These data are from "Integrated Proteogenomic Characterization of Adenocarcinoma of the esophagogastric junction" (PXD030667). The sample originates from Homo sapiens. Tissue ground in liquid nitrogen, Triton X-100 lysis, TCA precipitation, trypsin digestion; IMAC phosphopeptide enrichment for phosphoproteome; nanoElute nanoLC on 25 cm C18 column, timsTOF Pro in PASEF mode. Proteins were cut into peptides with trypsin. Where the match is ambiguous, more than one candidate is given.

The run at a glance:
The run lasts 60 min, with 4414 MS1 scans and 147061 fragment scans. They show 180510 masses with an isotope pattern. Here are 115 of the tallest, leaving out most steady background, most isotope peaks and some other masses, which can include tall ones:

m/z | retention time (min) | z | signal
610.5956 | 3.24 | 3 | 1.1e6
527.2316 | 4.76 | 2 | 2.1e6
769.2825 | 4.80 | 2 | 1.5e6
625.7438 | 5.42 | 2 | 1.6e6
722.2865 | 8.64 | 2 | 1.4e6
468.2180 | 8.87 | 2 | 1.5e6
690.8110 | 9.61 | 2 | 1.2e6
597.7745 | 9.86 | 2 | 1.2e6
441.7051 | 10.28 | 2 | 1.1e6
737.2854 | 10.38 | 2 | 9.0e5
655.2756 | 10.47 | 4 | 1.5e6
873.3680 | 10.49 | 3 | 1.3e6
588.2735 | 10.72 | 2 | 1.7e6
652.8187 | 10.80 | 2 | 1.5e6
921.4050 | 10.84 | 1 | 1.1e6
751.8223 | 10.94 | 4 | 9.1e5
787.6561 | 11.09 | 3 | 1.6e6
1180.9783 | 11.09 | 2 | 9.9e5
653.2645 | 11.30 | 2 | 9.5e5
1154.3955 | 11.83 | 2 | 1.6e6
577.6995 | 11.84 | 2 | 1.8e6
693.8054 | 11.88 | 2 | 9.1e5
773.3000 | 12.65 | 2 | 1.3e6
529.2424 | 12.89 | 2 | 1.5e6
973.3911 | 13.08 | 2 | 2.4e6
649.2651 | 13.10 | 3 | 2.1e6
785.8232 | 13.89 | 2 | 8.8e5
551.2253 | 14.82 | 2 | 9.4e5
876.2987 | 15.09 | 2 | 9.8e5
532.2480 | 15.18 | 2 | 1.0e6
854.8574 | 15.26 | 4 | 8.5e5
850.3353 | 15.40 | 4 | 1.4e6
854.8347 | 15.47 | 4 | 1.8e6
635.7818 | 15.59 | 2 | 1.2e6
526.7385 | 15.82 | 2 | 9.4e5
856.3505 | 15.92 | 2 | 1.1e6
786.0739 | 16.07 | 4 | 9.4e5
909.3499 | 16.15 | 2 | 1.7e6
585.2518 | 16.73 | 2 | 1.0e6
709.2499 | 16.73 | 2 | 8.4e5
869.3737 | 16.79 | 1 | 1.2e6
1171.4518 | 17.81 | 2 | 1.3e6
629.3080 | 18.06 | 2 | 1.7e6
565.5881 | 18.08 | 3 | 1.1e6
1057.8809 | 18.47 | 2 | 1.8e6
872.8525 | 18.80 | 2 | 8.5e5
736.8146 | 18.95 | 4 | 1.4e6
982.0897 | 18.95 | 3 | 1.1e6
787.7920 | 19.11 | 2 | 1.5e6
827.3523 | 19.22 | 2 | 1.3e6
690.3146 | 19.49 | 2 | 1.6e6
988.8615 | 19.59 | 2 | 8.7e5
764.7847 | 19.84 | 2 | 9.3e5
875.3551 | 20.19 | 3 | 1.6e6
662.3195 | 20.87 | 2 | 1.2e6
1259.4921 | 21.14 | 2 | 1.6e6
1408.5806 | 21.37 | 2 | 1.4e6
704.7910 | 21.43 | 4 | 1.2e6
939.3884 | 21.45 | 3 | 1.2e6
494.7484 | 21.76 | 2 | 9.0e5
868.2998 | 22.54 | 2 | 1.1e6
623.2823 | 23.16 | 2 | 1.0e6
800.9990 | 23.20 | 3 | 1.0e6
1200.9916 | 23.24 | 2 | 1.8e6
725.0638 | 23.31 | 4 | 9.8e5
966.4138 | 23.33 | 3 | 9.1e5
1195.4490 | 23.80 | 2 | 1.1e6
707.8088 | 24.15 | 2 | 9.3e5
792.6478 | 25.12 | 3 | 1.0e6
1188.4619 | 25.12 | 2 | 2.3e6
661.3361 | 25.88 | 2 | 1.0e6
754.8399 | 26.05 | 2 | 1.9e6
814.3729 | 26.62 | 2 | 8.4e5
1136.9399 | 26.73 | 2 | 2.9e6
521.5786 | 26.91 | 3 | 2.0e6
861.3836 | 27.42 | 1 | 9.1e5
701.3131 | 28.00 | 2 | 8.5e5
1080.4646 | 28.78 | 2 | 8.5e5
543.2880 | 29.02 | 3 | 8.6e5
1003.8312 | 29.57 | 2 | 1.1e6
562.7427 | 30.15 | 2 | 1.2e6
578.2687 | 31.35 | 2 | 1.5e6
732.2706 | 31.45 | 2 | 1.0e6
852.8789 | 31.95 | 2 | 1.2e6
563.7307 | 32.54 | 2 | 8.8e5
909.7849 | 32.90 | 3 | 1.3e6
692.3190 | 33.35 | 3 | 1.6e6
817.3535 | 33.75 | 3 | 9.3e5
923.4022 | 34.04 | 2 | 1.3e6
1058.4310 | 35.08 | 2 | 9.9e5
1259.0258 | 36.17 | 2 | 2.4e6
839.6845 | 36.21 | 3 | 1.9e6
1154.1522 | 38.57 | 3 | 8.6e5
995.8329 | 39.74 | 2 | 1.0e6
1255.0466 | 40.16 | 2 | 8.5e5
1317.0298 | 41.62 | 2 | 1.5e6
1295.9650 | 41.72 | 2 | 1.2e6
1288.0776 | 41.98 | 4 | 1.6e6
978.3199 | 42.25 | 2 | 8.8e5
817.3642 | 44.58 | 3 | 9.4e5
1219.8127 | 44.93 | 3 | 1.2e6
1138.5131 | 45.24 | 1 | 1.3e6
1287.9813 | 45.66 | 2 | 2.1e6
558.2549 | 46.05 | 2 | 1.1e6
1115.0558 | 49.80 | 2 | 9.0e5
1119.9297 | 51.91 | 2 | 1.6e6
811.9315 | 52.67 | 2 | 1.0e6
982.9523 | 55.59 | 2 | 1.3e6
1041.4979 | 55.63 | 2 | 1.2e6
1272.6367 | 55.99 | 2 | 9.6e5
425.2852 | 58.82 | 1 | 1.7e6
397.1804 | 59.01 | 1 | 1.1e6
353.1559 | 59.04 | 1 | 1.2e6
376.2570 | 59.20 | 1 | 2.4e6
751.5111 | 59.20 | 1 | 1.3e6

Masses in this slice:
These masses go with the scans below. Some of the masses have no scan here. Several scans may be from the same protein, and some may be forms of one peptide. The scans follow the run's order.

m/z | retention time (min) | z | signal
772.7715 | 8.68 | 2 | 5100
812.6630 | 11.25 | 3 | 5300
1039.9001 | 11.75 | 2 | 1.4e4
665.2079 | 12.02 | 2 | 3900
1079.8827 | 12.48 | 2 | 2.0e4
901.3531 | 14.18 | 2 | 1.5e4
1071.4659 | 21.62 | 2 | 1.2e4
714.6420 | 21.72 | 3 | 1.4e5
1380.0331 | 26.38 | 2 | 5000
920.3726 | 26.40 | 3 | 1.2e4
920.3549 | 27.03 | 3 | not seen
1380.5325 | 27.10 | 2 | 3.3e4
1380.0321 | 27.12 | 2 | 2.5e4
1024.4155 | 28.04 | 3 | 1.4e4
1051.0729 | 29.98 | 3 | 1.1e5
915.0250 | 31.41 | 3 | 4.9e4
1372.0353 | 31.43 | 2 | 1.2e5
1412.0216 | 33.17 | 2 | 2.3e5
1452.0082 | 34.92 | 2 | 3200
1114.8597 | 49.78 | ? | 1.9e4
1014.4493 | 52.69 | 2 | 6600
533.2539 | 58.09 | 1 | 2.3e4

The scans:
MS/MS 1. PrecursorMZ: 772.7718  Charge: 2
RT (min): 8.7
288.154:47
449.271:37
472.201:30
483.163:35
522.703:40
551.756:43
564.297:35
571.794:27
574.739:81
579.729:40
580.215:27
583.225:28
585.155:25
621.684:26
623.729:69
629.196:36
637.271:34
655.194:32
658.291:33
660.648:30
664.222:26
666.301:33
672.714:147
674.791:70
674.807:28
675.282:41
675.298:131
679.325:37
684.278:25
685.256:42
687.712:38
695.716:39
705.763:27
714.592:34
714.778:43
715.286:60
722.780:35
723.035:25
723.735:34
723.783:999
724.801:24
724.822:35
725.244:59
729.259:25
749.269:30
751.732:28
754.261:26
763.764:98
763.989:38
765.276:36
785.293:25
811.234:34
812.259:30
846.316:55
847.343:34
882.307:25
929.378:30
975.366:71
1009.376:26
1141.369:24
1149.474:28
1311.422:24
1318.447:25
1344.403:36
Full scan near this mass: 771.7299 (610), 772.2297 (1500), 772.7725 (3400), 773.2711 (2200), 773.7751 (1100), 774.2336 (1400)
Peak assignments:
- y4, 449.271
- y5 +D, 564.297
- y6 +D, 679.325
- y7 +S[Phospho], 846.316
- y8 +E, 975.366
- y10++ +DS[Phospho], 629.196
- y11 +S, 1344.403
- y11++, 672.714
- y12++ +L, 729.259
- b3 +SLS, 288.154
- y9-H3PO4++, 522.703
- y10-H3PO4++, 580.215
- y11-H3PO4++, 623.729
- b5-H3PO4, 472.201
- precursor-H3PO4++, 723.783
- precursor-H2O++, 763.764
Proposed peptide: SLSDS[Phospho]ES[Phospho]DDSKSK
Posterior probability: 99%

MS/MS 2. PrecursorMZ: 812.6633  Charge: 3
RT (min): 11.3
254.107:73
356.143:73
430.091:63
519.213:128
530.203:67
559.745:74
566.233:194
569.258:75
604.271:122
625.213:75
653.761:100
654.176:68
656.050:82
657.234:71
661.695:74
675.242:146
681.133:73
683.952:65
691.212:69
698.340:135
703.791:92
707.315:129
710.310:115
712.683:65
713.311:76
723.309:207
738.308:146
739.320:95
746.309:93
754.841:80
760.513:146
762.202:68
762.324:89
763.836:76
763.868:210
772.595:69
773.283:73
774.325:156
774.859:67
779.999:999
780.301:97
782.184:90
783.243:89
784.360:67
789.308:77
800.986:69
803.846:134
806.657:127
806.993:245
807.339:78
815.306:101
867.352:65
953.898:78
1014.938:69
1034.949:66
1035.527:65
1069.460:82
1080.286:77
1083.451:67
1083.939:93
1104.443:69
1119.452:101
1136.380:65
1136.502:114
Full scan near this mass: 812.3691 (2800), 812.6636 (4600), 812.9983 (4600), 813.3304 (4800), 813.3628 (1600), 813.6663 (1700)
Peak assignments:
- y6, 738.308
- y7 +E, 867.352
- y12++, 703.791
- y16++, 953.898
- b5, 530.203
- b7 +NE, 773.283
- b10++ +KET, 566.233
- y9-H3PO4++, 519.213
- y10-H3PO4, 1136.502
- y11-H3PO4++, 604.271
- y19-H3PO4++, 1069.460
- b3-H2O, 254.107
- precursor-H3PO4+++, 779.999
- precursor-H2O+++, 806.657
- precursor-NH3+++, 806.993
Proposed peptide: AEAEENEKETAVS[Phospho]TEDDSHHK
Posterior probability: 65%
Competing matches: AEAEENEKETAVST[Phospho]EDDSHHK - 25%

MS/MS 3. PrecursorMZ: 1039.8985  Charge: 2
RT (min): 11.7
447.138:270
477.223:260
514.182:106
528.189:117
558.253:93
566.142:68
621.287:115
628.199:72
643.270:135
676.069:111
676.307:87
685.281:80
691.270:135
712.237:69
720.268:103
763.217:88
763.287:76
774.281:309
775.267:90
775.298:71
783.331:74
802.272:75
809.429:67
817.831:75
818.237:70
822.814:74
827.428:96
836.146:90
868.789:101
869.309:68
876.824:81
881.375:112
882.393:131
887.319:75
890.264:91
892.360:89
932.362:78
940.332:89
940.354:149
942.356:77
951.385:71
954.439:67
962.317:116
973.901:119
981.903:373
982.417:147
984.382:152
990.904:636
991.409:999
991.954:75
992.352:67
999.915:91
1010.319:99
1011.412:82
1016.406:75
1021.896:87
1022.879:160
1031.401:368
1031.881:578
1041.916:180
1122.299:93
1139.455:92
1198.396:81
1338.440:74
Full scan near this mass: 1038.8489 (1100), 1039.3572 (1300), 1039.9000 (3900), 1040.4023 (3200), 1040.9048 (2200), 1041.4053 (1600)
Peak assignments:
- y4, 477.223
- y8, 881.375
- y10 +EE, 1139.455
- y13++ +S[Phospho]NE, 775.267
- b8, 940.332
- b16++, 887.319
- y7-NH3, 763.287
- precursor-H3PO4++, 990.904
- precursor-H3PO4++ iso1, 991.409
Proposed peptide: KAENSS[Phospho]NEEETSSEGNMR
Posterior probability: 50%
Competing matches: KAENS[Phospho]SNEEETSSEGNMR - 40%

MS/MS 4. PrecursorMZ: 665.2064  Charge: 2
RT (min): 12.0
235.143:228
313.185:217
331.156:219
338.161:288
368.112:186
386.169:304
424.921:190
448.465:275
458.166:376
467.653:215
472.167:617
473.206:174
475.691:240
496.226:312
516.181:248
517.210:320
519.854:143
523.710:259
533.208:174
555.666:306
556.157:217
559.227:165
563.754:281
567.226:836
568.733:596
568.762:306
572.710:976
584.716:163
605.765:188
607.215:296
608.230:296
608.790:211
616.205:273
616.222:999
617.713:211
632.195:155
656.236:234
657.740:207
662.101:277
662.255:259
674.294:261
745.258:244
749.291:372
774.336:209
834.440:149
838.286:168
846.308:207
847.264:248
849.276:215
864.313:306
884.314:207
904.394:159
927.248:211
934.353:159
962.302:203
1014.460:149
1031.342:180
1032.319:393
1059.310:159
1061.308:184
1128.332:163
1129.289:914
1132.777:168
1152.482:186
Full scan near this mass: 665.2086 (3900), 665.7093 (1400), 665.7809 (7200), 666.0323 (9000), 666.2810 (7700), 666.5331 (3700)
Peak assignments:
- y7, 847.264
- y8 +D, 962.302
- y9 +S[Phospho], 1129.289
- y3-H3PO4, 331.156
- y6-H3PO4, 662.255
- y7-H3PO4, 749.291
- y8-H3PO4, 864.313
- y9-H2O++, 556.157
- y10-H3PO4++, 572.710
- precursor-H3PO4++, 616.222
Proposed peptide: SLS[Phospho]DSESDDS[Phospho]K
Posterior probability: 45%
Competing matches: SLS[Phospho]DSES[Phospho]DDSK - 20%; S[Phospho]LSDSESDDS[Phospho]K - 15%; S[Phospho]LSDSES[Phospho]DDSK - 10%

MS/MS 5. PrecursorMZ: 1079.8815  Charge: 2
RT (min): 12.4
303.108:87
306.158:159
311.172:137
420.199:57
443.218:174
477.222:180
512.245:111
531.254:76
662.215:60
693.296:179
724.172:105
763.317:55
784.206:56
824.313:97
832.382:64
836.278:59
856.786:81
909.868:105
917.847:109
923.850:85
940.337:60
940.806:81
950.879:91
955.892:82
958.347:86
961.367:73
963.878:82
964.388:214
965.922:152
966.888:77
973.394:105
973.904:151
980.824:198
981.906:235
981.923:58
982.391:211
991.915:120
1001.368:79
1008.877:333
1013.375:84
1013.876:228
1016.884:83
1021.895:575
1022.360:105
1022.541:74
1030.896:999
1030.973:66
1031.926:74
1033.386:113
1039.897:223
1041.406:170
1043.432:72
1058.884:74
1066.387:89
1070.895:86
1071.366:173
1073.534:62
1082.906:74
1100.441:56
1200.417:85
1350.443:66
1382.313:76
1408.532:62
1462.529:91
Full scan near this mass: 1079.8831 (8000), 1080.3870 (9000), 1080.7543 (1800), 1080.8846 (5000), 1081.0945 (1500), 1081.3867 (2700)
Peak assignments:
- y2 +MR, 306.158
- y3 +N, 420.199
- y4 +G, 477.222
- y6 +SE, 693.296
- b4, 443.218
- b8, 940.337
- b3-H2O, 311.172
- b5-H3PO4, 512.245
- b10-H3PO4, 1100.441
- precursor-H3PO4++, 1030.896
- precursor-NH3++, 1071.366
Proposed peptide: KAENS[Phospho]SNEEETS[Phospho]SEGNMR
Posterior probability: 50%
Competing matches: KAENSS[Phospho]NEEETS[Phospho]SEGNMR - 35%; KAENS[Phospho]SNEEET[Phospho]SSEGNMR - 5%; KAENSS[Phospho]NEEET[Phospho]SSEGNMR - 5%

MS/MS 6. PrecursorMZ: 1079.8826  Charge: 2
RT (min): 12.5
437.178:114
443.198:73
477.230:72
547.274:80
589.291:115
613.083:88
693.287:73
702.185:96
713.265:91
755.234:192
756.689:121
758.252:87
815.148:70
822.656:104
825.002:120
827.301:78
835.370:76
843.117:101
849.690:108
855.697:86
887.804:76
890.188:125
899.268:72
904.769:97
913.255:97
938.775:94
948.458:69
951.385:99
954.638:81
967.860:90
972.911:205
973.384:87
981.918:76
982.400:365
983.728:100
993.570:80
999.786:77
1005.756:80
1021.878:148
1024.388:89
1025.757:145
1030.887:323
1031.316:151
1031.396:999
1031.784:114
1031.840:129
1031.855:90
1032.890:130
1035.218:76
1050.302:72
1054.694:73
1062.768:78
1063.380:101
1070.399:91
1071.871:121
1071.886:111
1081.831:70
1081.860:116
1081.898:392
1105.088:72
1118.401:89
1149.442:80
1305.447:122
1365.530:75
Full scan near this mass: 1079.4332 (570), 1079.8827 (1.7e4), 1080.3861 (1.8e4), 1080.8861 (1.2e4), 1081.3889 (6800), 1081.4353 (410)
Peak assignments:
- y4, 477.230
- y6 +SE, 693.287
- precursor-H3PO4++, 1030.887
Proposed peptide: KAENSSNEEET[Phospho]S[Phospho]SEGNMR
Posterior probability: 15%
Competing matches: KAENS[Phospho]S[Phospho]NEEETSSEGNMR - 10%; KAENSSNEEETS[Phospho]S[Phospho]EGNMR - 5%; KAENS[Phospho]SNEEETS[Phospho]SEGNMR - 5%

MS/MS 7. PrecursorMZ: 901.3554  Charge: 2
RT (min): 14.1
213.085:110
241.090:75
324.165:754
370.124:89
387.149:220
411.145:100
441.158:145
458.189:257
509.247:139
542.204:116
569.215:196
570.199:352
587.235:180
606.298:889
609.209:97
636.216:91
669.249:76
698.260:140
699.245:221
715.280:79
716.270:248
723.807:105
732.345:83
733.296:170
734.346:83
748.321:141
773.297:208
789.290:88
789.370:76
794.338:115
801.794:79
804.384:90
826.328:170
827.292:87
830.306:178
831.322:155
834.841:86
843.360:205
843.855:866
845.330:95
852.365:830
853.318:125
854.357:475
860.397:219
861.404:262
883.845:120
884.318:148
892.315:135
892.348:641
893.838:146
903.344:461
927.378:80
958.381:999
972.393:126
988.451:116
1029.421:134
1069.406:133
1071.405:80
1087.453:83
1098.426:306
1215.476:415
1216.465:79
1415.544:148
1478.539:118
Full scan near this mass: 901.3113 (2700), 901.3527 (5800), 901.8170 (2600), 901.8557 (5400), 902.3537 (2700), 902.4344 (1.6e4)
Peak assignments:
- y3 +PAH, 324.165
- y5 +GQ, 509.247
- y6 +P, 606.298
- y7 +S[Phospho], 773.297
- y8 +G, 830.306
- y10 +GA, 958.381
- y12 +EQ, 1215.476
- y14 +AE, 1415.544
- b3 +QEE, 387.149
- b4 +A, 458.189
- b5 +E, 587.235
- b6 +E, 716.270
- b9 +QGA, 972.393
- b10 +G, 1029.421
- b14, 1478.539
- y8-H3PO4, 732.345
- y10-H3PO4, 860.397
- y11-H3PO4, 988.451
- y11-NH3, 1069.406
- y15-H3PO4++, 723.807
- b3-NH3, 370.124
- b4-NH3, 441.158
- b5-H2O, 569.215
- b5-NH3, 570.199
- b6-H2O, 698.260
- b6-NH3, 699.245
- b7-H2O, 826.328
- b7-NH3, 827.292
- b8-NH3, 884.318
- b11-H3PO4, 1098.426
- precursor-H3PO4++, 852.365
- precursor-H2O++, 892.348
Proposed peptide: QEEAEEQGAGS[Phospho]PGQPAH
Posterior probability: 99%

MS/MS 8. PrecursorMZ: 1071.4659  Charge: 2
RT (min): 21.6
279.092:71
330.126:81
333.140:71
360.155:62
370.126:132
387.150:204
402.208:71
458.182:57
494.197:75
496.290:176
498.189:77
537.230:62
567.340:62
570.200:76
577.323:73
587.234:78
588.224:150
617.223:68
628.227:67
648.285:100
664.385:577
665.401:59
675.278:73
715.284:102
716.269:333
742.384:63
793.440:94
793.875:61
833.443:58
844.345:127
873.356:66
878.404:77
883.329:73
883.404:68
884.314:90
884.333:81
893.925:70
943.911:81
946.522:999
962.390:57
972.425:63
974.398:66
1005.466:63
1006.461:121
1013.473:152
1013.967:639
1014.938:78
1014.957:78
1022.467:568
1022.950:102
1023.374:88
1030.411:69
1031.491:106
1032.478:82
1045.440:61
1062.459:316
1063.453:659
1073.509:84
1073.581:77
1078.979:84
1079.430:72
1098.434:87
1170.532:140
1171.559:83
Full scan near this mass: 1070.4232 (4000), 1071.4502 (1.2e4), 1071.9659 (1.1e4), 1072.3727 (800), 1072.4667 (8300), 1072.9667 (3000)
Relative to scan 7, this peptide measures about 340.22 Da heavier. Shared peaks include that scan's b3, b4, b5 and b6. Moved by the same mass: that scan's y3 to 664.385 (y6 here), y6 to 946.522 (y9 here), y8 to 1170.532 (y11 here).
Peak assignments:
- y4, 496.290
- y5 +A, 567.340
- y6 +P, 664.385
- y9 +PGQ, 946.522
- y11 +GS[Phospho], 1170.532
- y17++, 878.404
- b3 +QEE, 387.150
- b4 +A, 458.182
- b5 +E, 587.234
- b6 +E, 716.269
- b7 +Q, 844.345
- y16-H3PO4++, 793.875
- y18-H3PO4++, 893.925
- b3-NH3, 370.126
- b5-NH3, 570.200
- b8-H2O, 883.329
- b8-NH3, 884.333
- b11-H3PO4, 1098.434
- precursor-H3PO4++, 1022.467
- precursor-H2O++, 1062.459
- int(EEA), 330.126
Proposed peptide: QEEAEEQGAGS[Phospho]PGQPAHLAR
Posterior probability: 99%

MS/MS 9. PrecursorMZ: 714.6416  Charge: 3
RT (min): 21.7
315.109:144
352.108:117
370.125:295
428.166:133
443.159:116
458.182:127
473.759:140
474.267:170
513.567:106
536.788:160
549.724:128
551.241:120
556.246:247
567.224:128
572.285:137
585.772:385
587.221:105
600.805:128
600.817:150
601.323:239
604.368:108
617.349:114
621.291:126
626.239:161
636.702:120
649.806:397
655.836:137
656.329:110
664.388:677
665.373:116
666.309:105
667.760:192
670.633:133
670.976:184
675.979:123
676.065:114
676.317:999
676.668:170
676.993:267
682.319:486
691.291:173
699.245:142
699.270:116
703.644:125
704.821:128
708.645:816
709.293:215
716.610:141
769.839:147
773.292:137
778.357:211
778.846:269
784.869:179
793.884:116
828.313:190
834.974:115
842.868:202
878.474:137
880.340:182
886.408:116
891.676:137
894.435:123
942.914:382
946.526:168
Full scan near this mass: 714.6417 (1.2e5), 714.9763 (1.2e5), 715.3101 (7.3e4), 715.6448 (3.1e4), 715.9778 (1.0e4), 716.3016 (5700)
The same neutral mass as scan 8, in a different charge state and at about the same time. Shared peaks include that scan's b4, b5, y6 and y9.
Peak assignments:
- y6, 664.388
- y9 +PGQ, 946.526
- y9++, 473.759
- y11++ +GS[Phospho], 585.772
- y12++ +A, 621.291
- y13++ +G, 649.806
- y15++ +EQ, 778.357
- y16++ +E, 842.868
- y18++ +EA, 942.914
- b4, 458.182
- b5 +E, 587.221
- y11-H3PO4++, 536.788
- y13-H3PO4++, 600.817
- y14-H2O++, 704.821
- y15-NH3++, 769.839
- y16-H3PO4++, 793.884
- b3-NH3, 370.125
- b6-NH3, 699.245
- precursor-H2O+++, 708.645
Proposed peptide: QEEAEEQGAGS[Phospho]PGQPAHLAR
Posterior probability: 90%

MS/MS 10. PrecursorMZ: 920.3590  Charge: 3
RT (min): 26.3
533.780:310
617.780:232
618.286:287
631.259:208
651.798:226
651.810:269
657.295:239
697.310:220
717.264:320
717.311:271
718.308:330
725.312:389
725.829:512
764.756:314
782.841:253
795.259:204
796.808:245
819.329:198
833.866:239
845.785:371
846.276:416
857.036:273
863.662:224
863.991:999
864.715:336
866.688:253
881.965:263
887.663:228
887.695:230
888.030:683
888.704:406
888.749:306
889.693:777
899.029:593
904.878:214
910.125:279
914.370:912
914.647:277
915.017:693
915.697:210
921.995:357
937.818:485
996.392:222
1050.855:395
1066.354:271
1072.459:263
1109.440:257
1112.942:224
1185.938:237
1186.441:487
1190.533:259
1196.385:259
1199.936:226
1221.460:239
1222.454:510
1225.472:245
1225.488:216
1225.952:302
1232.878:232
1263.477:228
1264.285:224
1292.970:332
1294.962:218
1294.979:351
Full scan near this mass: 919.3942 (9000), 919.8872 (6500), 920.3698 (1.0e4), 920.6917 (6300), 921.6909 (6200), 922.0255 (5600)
Peak assignments:
- y8, 1066.354
- y15++, 937.818
- y17++ +PE, 1050.855
- y20++ +GGR, 1185.938
- y21++ +A, 1221.460
- y22++ +M[Oxidation], 1294.979
- b14++, 725.312
- b15++ +D, 782.841
- b17++ +ED, 904.878
- b13-H2O++, 651.798
- precursor-H3PO4+++, 887.695
- precursor-H2O+++, 914.370
- precursor-H3PO4+++ iso1, 888.030
- y20++ iso1, 1186.441
Proposed peptide: GLM[Oxidation]AGGRPEGQYSEDEDTDTDEY[Phospho]K
Posterior probability: 65%
Competing matches: GLM[Oxidation]AGGRPEGQYSEDEDT[Phospho]DTDEYK - 10%; GLM[Oxidation]AGGRPEGQYSEDEDTDT[Phospho]DEYK - 5%; GLM[Oxidation]AGGRPEGQY[Phospho]SEDEDTDTDEYK - 5%

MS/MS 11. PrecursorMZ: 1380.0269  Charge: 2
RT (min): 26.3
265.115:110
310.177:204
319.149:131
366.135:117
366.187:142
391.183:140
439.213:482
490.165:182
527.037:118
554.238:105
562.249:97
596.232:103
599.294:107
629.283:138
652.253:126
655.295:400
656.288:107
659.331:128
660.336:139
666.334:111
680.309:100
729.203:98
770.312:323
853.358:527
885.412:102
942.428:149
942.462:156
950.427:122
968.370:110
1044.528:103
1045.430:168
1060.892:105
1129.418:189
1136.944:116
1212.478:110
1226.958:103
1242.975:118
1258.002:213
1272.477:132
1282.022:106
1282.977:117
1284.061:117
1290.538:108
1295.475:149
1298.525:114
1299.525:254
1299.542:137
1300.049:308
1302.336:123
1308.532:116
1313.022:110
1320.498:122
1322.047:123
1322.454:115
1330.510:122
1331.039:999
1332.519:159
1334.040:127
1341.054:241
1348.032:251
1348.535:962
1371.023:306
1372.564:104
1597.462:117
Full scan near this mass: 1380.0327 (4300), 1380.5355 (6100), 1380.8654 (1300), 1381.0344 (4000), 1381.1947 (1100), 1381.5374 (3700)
Peak assignments:
- y2 +YK, 310.177
- y3 +E, 439.213
- y4 +D, 554.238
- y5 +T, 655.295
- y6 +D, 770.312
- b7, 659.331
- b9 +PE, 885.412
- b10 +G, 942.462
- y7-H3PO4, 853.358
- y8-H3PO4, 968.370
- y20-H3PO4++, 1136.944
- y21-H2O++, 1212.478
- b23-H3PO4++, 1258.002
- precursor-H3PO4++, 1331.039
- precursor-CH4SO++, 1348.032
- precursor-H2O++, 1371.023
Proposed peptide: GLM[Oxidation]AGGRPEGQYSEDEDT[Phospho]DTDEYK
Posterior probability: 65%
Competing matches: GLM[Oxidation]AGGRPEGQYS[Phospho]EDEDTDTDEYK - 30%

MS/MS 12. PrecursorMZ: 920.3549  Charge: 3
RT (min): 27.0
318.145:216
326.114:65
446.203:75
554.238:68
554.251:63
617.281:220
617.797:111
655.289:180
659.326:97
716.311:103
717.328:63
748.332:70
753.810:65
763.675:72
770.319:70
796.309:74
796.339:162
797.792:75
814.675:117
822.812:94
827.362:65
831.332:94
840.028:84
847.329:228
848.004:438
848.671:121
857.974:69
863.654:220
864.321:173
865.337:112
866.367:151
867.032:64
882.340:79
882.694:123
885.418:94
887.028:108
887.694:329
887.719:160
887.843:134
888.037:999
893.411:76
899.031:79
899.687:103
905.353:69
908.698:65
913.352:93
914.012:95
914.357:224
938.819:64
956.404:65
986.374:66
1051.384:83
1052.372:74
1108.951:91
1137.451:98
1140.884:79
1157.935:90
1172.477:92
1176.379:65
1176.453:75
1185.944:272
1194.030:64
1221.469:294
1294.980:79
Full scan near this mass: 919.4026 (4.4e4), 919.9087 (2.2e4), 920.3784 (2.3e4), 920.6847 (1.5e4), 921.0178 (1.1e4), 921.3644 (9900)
Peak assignments:
- y4, 554.251
- y5 +T, 655.289
- y6 +D, 770.319
- y20++, 1185.944
- y21++ +A, 1221.469
- y22++ +M[Oxidation], 1294.980
- y22+++, 863.654
- b3 +GLM[Oxidation], 318.145
- b5 +AG, 446.203
- b7 +GR, 659.326
- b9 +PE, 885.418
- b12++ +GQY, 617.281
- b15++ +S[Phospho]ED, 822.812
- y13-H3PO4++, 796.309
- y21-H3PO4++, 1172.477
- b14-H3PO4++, 716.311
- b18-H2O++, 986.374
- b22-H3PO4++, 1176.453
- precursor-H3PO4+++, 887.694
- precursor-H2O+++, 914.357
- precursor-H3PO4+++ iso1, 888.037
Proposed peptide: GLM[Oxidation]AGGRPEGQYS[Phospho]EDEDTDTDEYK
Posterior probability: 95%

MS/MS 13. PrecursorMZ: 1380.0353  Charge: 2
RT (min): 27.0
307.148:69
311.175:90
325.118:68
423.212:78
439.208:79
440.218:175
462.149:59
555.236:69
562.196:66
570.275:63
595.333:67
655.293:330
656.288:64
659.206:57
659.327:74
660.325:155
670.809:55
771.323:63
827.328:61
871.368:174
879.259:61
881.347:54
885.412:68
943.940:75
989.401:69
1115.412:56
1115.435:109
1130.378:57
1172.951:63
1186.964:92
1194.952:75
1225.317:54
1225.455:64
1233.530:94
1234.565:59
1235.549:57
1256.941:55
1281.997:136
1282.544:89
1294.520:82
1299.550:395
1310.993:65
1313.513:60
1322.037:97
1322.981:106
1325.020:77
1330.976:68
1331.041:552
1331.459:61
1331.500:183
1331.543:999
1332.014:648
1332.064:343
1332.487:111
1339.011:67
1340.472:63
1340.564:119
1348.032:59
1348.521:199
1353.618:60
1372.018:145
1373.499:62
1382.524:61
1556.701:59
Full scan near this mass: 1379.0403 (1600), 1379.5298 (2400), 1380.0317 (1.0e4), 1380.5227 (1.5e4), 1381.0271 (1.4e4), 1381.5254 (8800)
Peak assignments:
- y5, 655.293
- y7 +TD, 871.368
- y9 +ED, 1115.435
- b7, 659.327
- b22++, 1225.455
- b7-CH4SO, 595.333
- precursor-H3PO4++, 1331.041
- precursor-CH4SO++, 1348.032
- precursor-H3PO4++ iso1, 1331.543
Proposed peptide: GLM[Oxidation]AGGRPEGQYS[Phospho]EDEDTDTDEYK
Posterior probability: 60%
Competing matches: GLM[Oxidation]AGGRPEGQY[Phospho]SEDEDTDTDEYK - 30%

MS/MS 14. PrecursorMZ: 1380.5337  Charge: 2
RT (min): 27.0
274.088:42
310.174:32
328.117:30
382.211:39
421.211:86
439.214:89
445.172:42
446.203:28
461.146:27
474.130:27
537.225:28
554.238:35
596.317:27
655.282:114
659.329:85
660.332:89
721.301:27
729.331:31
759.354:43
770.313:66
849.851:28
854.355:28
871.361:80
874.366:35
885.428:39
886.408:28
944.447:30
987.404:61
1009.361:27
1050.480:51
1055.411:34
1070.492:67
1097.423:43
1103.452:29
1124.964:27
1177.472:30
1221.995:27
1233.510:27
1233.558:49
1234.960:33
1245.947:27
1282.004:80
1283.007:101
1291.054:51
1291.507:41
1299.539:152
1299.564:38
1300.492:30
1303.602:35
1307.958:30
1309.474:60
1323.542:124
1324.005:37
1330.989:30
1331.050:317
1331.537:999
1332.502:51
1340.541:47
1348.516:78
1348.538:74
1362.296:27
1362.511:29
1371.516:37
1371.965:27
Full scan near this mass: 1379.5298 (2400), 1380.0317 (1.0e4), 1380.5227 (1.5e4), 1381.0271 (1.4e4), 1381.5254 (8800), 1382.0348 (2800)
Peak assignments:
- y2 +YK, 310.174
- y3 +E, 439.214
- y4 +D, 554.238
- y5 +T, 655.282
- y6 +D, 770.313
- y7 +T, 871.361
- b5, 446.203
- b7 +GR, 659.329
- b9 +PE, 885.428
- b11 +GQ, 1070.492
- b12 +Y, 1233.558
- y3-H2O, 421.211
- y9-H2O, 1097.423
- precursor-H3PO4++, 1331.050
- precursor-NH3++, 1371.516
- int(DEDT), 461.146
- b7 iso1, 660.332
Proposed peptide: GLM[Oxidation]AGGRPEGQYS[Phospho]EDEDTDTDEYK picked at isotope +1
Posterior probability: 85%

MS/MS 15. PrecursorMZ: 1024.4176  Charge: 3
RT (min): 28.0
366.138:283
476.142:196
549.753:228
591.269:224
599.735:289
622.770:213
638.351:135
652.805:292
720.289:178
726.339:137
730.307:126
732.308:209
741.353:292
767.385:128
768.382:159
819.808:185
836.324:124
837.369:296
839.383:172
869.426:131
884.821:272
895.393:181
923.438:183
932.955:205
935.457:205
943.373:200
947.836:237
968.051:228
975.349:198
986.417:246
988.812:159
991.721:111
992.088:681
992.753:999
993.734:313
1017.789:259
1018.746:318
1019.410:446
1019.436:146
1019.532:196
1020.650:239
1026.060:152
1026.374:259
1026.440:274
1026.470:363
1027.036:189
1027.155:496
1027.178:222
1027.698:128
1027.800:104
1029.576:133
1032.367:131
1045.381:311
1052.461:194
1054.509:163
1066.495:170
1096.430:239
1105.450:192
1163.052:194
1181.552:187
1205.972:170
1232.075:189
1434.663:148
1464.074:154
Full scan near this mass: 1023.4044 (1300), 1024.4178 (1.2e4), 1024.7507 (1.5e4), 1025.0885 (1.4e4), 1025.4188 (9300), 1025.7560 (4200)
Peak assignments:
- y5, 638.351
- y6 +E, 767.385
- y9++ +DTD, 549.753
- y13++, 819.808
- b9, 869.426
- b11 +GQ, 1054.509
- b13++ +YS, 652.805
- y10-H3PO4++, 591.269
- y20-H2O++, 1205.972
- precursor-NH3+++, 1018.746
Proposed peptide: GLMAGGRPEGQYSEDEDT[Phospho]DTDEYKEAK
Posterior probability: 60%
Competing matches: GLMAGGRPEGQYSEDEDTDT[Phospho]DEYKEAK - 25%

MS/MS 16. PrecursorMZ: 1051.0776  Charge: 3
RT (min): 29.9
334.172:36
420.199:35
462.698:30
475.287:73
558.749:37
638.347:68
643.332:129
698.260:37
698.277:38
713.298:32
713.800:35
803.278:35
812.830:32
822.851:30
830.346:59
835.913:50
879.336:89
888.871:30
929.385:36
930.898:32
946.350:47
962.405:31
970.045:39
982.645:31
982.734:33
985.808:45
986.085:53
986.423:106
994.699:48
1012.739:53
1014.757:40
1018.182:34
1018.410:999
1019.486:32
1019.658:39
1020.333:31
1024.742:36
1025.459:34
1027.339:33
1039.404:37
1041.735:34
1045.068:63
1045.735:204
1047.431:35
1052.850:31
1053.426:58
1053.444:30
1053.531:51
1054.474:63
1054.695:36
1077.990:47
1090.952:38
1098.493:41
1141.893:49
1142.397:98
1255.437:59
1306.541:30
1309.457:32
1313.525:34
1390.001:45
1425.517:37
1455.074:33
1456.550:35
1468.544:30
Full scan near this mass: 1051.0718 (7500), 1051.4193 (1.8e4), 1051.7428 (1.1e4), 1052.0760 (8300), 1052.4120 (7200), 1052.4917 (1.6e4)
Peak assignments:
- y4, 475.287
- y5 +Y, 638.347
- y9, 1098.493
- y18++, 1141.893
- y23++, 1390.001
- y24++ +A, 1425.517
- b7, 643.332
- b16++, 879.336
- y12-H3PO4++, 713.298
- b16-H3PO4++, 830.346
- precursor-H3PO4+++, 1018.410
- precursor-H2O+++, 1045.068
- y12-H3PO4++ iso1, 713.800
- y18++ iso1, 1142.397
Proposed peptide: GLMAGGRPEGQYS[Phospho]EDEDT[Phospho]DTDEYKEAK
Posterior probability: 55%
Competing matches: GLMAGGRPEGQY[Phospho]SEDEDT[Phospho]DTDEYKEAK - 20%; GLMAGGRPEGQYS[Phospho]EDEDTDT[Phospho]DEYKEAK - 10%

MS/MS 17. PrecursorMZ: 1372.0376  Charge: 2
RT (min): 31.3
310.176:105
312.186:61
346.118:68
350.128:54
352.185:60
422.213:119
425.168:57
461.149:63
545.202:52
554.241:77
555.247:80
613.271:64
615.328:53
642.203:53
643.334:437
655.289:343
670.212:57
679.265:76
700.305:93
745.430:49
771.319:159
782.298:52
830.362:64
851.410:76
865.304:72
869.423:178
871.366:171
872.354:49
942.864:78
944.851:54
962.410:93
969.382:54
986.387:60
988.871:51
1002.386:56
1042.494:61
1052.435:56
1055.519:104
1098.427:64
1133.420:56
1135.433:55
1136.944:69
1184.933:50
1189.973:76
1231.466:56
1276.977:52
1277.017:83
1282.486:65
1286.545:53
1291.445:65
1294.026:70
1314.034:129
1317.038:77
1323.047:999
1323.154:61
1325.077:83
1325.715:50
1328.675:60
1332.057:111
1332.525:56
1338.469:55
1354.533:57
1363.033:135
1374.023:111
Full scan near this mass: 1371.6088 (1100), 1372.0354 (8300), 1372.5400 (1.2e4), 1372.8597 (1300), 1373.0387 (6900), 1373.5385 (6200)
Compared with scan 12, this peptide measures about 15.98 Da lighter. Shared peaks include scan 12's y4 and y5. Shifted by that mass: scan 12's b7 to 643.334, b9 to 869.423.
Peak assignments:
- y2 +YK, 310.176
- y4 +DE, 554.241
- y5 +T, 655.289
- y7 +TD, 871.366
- y8 +D, 986.387
- b7, 643.334
- b9 +PE, 869.423
- y20-H3PO4++, 1136.944
- b9-H2O, 851.410
- precursor-H3PO4++, 1323.047
- precursor-H2O++, 1363.033
- int(DEDT), 461.149
Proposed peptide: GLMAGGRPEGQYS[Phospho]EDEDTDTDEYK
Posterior probability: 90%

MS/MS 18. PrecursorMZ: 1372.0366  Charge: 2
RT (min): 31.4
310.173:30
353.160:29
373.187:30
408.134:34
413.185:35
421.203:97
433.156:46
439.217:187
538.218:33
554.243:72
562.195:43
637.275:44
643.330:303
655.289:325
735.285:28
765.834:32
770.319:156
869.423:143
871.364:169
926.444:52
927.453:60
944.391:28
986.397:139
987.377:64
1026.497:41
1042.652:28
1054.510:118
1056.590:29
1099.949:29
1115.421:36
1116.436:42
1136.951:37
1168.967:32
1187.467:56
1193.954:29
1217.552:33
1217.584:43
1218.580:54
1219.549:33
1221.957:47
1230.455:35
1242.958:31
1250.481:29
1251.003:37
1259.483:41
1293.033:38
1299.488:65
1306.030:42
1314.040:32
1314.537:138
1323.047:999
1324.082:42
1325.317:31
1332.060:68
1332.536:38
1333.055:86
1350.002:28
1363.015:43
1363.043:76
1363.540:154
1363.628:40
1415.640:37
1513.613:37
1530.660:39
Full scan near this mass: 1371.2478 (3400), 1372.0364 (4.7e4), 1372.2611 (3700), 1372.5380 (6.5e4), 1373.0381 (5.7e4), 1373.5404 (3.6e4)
Same precursor as scan 17 and at about the same time. The peaks in common include scan 17's b7, b9, y2, y4, y5, y7 and y8.
Peak assignments:
- y2 +YK, 310.173
- y3 +E, 439.217
- y4 +D, 554.243
- y5 +T, 655.289
- y6 +D, 770.319
- y7 +T, 871.364
- y8 +D, 986.397
- y9 +E, 1115.421
- y10 +D, 1230.455
- b4, 373.187
- b7 +GGR, 643.330
- b9 +PE, 869.423
- b10 +G, 926.444
- b11 +Q, 1054.510
- b12 +Y, 1217.552
- b14 +S[Phospho]E, 1513.613
- b18++, 987.377
- y3-H2O, 421.203
- y5-H2O, 637.275
- y20-H3PO4++, 1136.951
- b14-H3PO4, 1415.640
- b15-H3PO4, 1530.660
- b15-H3PO4++, 765.834
- precursor-H3PO4++, 1323.047
- precursor-H2O++, 1363.015
- int(DTDT), 433.156
- b10 iso1, 927.453
Proposed peptide: GLMAGGRPEGQYS[Phospho]EDEDTDTDEYK
Posterior probability: 99%

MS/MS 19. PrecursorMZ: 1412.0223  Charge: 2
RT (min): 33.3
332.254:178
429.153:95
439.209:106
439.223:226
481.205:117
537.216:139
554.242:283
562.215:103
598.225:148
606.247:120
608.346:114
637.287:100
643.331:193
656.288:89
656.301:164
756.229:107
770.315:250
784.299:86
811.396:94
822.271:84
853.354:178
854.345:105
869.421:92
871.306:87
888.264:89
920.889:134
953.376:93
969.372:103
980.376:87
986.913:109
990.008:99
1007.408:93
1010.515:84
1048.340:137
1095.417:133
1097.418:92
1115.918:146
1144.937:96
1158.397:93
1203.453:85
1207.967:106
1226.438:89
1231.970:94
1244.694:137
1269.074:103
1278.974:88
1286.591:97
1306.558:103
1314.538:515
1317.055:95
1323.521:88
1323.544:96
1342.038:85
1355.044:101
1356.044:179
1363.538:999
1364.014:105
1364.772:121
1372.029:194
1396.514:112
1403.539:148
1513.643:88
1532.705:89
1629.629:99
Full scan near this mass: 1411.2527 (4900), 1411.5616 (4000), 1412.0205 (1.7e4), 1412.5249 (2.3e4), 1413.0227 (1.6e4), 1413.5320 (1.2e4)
Relative to scan 17, this peptide measures about 79.97 Da heavier. The peaks in common include scan 17's b7, b9 and y4.
Peak assignments:
- y3 +EYK, 439.223
- y4 +D, 554.242
- y6 +DT, 770.315
- b7, 643.331
- b9 +PE, 869.421
- y4-NH3, 537.216
- y5-H2O, 637.287
- y7-H3PO4, 853.354
- y8-H2O, 1048.340
- y9-H3PO4, 1097.418
- b13-H3PO4, 1286.591
Proposed peptide: GLMAGGRPEGQYS[Phospho]EDEDT[Phospho]DTDEYK
Posterior probability: 70%
Competing matches: GLMAGGRPEGQYS[Phospho]EDEDTDT[Phospho]DEYK - 15%

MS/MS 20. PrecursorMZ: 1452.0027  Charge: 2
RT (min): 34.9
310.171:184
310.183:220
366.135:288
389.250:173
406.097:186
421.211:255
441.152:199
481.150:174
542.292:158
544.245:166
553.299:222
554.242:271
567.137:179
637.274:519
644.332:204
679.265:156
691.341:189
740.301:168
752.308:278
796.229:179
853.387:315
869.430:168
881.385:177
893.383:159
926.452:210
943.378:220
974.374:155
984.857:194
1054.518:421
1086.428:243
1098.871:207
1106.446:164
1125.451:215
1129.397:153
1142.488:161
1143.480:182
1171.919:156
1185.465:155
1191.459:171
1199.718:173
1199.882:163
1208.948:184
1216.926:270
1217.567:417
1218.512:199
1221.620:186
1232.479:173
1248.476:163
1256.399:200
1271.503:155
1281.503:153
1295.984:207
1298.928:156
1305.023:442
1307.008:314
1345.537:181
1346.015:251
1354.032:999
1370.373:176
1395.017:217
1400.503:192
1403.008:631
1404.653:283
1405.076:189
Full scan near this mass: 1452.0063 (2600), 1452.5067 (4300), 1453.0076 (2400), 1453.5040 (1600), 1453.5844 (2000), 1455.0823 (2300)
Against scan 17, this peptide measures about 159.93 Da heavier. Recurring here: that scan's b9, y2 and y4.
Peak assignments:
- y2 +YK, 310.171
- y4 +DE, 554.242
- b9, 869.430
- b10 +G, 926.452
- b11 +Q, 1054.518
- b12 +Y, 1217.567
- y3-H2O, 421.211
- y5-H3PO4, 637.274
- y6-H3PO4, 752.308
- y18-H2O++, 1199.882
- y20-H3PO4++, 1216.926
- precursor-H3PO4++, 1403.008
Proposed peptide: GLMAGGRPEGQYS[Phospho]EDEDT[Phospho]DT[Phospho]DEYK
Posterior probability: 70%

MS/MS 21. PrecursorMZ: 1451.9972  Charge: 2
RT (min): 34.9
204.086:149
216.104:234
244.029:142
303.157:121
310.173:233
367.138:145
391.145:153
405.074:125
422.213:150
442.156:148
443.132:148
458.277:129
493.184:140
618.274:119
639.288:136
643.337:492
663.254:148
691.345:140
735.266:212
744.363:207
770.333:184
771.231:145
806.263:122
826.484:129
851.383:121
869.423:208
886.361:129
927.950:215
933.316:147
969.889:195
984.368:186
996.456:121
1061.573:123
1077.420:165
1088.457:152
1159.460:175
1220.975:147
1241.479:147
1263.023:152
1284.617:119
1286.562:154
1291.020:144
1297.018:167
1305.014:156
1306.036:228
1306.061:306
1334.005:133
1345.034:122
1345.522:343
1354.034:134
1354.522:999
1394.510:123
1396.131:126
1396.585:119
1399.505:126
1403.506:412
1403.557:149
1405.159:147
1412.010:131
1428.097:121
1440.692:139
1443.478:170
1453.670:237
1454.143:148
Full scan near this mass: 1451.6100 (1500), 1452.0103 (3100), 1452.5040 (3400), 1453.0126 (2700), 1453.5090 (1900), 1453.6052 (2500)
Peak assignments:
- y2 +YK, 310.173
- y5 +T[Phospho]DE, 735.266
- b7, 643.337
- b9 +PE, 869.423
- y7-H3PO4, 933.316
- precursor-NH3++, 1443.478
Proposed peptide: GLMAGGRPEGQYS[Phospho]EDEDT[Phospho]DT[Phospho]DEYK
Posterior probability: 35%
Competing matches: GLMAGGRPEGQY[Phospho]SEDEDT[Phospho]DT[Phospho]DEYK - 10%; GLMAGGRPEGQYS[Phospho]EDEDT[Phospho]DTDEY[Phospho]K - 5%

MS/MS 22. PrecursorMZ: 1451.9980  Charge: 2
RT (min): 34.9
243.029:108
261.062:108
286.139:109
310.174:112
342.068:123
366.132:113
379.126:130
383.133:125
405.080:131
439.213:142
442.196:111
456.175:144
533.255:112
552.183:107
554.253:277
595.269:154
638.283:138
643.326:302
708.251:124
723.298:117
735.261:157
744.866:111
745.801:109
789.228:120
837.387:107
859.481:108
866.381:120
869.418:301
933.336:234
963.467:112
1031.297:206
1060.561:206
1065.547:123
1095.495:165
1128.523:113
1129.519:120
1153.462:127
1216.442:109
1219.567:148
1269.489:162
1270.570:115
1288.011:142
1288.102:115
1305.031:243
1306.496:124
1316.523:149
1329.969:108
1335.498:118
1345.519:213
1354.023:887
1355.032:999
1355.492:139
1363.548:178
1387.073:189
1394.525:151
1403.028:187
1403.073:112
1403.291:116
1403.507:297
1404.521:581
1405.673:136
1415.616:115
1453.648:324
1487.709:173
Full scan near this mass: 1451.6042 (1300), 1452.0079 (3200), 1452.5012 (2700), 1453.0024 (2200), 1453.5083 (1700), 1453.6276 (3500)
Compared with scan 17, this peptide measures about 159.92 Da heavier. Shared peaks include that scan's b7, b9, y2 and y4. Moved by the same mass: that scan's y7 to 1031.297.
Peak assignments:
- y2 +YK, 310.174
- y3 +E, 439.213
- y4 +D, 554.253
- y5 +T[Phospho], 735.261
- y7 +T[Phospho]D, 1031.297
- b7, 643.326
- b9 +PE, 869.418
- y7-H3PO4, 933.336
- b14-H3PO4, 1415.616
- b23-H3PO4++, 1329.969
- precursor-H3PO4++, 1403.028
Proposed peptide: GLMAGGRPEGQYS[Phospho]EDEDT[Phospho]DT[Phospho]DEYK
Posterior probability: 75%
Competing matches: GLMAGGRPEGQY[Phospho]SEDEDT[Phospho]DT[Phospho]DEYK - 5%

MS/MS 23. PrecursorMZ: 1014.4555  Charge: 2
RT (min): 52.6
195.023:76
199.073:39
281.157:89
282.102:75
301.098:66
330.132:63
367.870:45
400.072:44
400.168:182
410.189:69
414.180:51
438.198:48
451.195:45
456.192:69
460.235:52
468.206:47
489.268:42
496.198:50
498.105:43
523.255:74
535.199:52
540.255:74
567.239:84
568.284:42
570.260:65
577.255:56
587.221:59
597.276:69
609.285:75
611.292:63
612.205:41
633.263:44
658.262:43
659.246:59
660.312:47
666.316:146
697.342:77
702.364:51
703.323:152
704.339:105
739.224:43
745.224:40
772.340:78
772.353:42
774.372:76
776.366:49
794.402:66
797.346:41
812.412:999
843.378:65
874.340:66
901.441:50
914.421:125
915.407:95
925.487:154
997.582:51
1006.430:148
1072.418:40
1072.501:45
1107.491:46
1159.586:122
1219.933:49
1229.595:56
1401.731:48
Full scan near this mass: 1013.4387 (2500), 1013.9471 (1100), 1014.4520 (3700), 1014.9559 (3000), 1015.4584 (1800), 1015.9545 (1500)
Peak assignments:
- y8, 812.412
- y9 +I, 925.487
- y11 +YA, 1159.586
- y13 +EL, 1401.731
- y7-H2O, 697.342
- y8-H2O, 794.402
- b3-H3PO4, 301.098
- b4-H3PO4, 400.168
- b6-H3PO4, 658.262
Proposed peptide: AC[Carbamidomethyl]S[Phospho]VEELYAIPPDADVAK
Posterior probability: 90%

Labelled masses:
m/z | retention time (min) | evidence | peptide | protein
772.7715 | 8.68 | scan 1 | SLSDS[Phospho]ES[Phospho]DDSKSK | CBX3
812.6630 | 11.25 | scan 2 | AEAEENEKETAVS[Phospho]TEDDSHHK (site uncertain) | SPARCL1
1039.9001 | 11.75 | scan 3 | KAENSS[Phospho]NEEETSSEGNMR (site uncertain) | SPARCL1
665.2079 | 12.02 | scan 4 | SLS[Phospho]DSESDDS[Phospho]K (site uncertain) | CBX3
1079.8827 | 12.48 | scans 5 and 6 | KAENS[Phospho]SNEEETS[Phospho]SEGNMR (site uncertain) | SPARCL1
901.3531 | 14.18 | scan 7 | QEEAEEQGAGS[Phospho]PGQPAH | PLEKHF1
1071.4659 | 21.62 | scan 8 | QEEAEEQGAGS[Phospho]PGQPAHLAR | PLEKHF1
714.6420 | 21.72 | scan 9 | QEEAEEQGAGS[Phospho]PGQPAHLAR | PLEKHF1
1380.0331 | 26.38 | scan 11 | GLM[Oxidation]AGGRPEGQYSEDEDT[Phospho]DTDEYK (site uncertain) | RIC8A
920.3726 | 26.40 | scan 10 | GLM[Oxidation]AGGRPEGQYSEDEDTDTDEY[Phospho]K (site uncertain) | RIC8A
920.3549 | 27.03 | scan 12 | GLM[Oxidation]AGGRPEGQYS[Phospho]EDEDTDTDEYK | RIC8A
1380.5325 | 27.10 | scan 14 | GLM[Oxidation]AGGRPEGQYS[Phospho]EDEDTDTDEYK picked at isotope +1 | RIC8A
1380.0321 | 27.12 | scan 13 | GLM[Oxidation]AGGRPEGQYS[Phospho]EDEDTDTDEYK (site uncertain) | RIC8A
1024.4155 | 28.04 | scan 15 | GLMAGGRPEGQYSEDEDT[Phospho]DTDEYKEAK (site uncertain) | RIC8A
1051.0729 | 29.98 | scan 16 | GLMAGGRPEGQYS[Phospho]EDEDT[Phospho]DTDEYKEAK (site uncertain) | RIC8A
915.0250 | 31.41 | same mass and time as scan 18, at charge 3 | GLMAGGRPEGQYS[Phospho]EDEDTDTDEYK | RIC8A
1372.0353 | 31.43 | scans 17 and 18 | GLMAGGRPEGQYS[Phospho]EDEDTDTDEYK | RIC8A
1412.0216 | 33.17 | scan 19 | GLMAGGRPEGQYS[Phospho]EDEDT[Phospho]DTDEYK (site uncertain) | RIC8A
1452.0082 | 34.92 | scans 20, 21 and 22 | GLMAGGRPEGQYS[Phospho]EDEDT[Phospho]DT[Phospho]DEYK (uncertain) | RIC8A, if the peptide is right
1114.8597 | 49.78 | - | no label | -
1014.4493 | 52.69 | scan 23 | AC[Carbamidomethyl]S[Phospho]VEELYAIPPDADVAK | PEAK1
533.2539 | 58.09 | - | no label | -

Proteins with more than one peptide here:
- Scans 1 and 4: 2 peptides of Chromobox protein homolog 3 (CBX3, Q13185). These scans cover residues 93-105 of its 183 residues.
- Scans 2, 3 and 5: 2 peptides of SPARC-like protein 1 (SPARCL1, Q14515). These scans cover residues 47-67 and 409-426 of its 664 residues. Scan 6 may belong here too.
- Scans 7, 8 and 9: 2 peptides of Pleckstrin homology domain-containing family F member 1 (PLEKHF1, Q96S99). These scans cover residues 217-236 of its 279 residues.
- Scans 10, 11, 12, 13, 14, 15, 16, 17, 18 and 19: 2 peptides of Chaperone Ric-8A (RIC8A, Q9NPQ8). These scans cover residues 424-450 of its 531 residues. Scans 20, 21 and 22 may belong here too.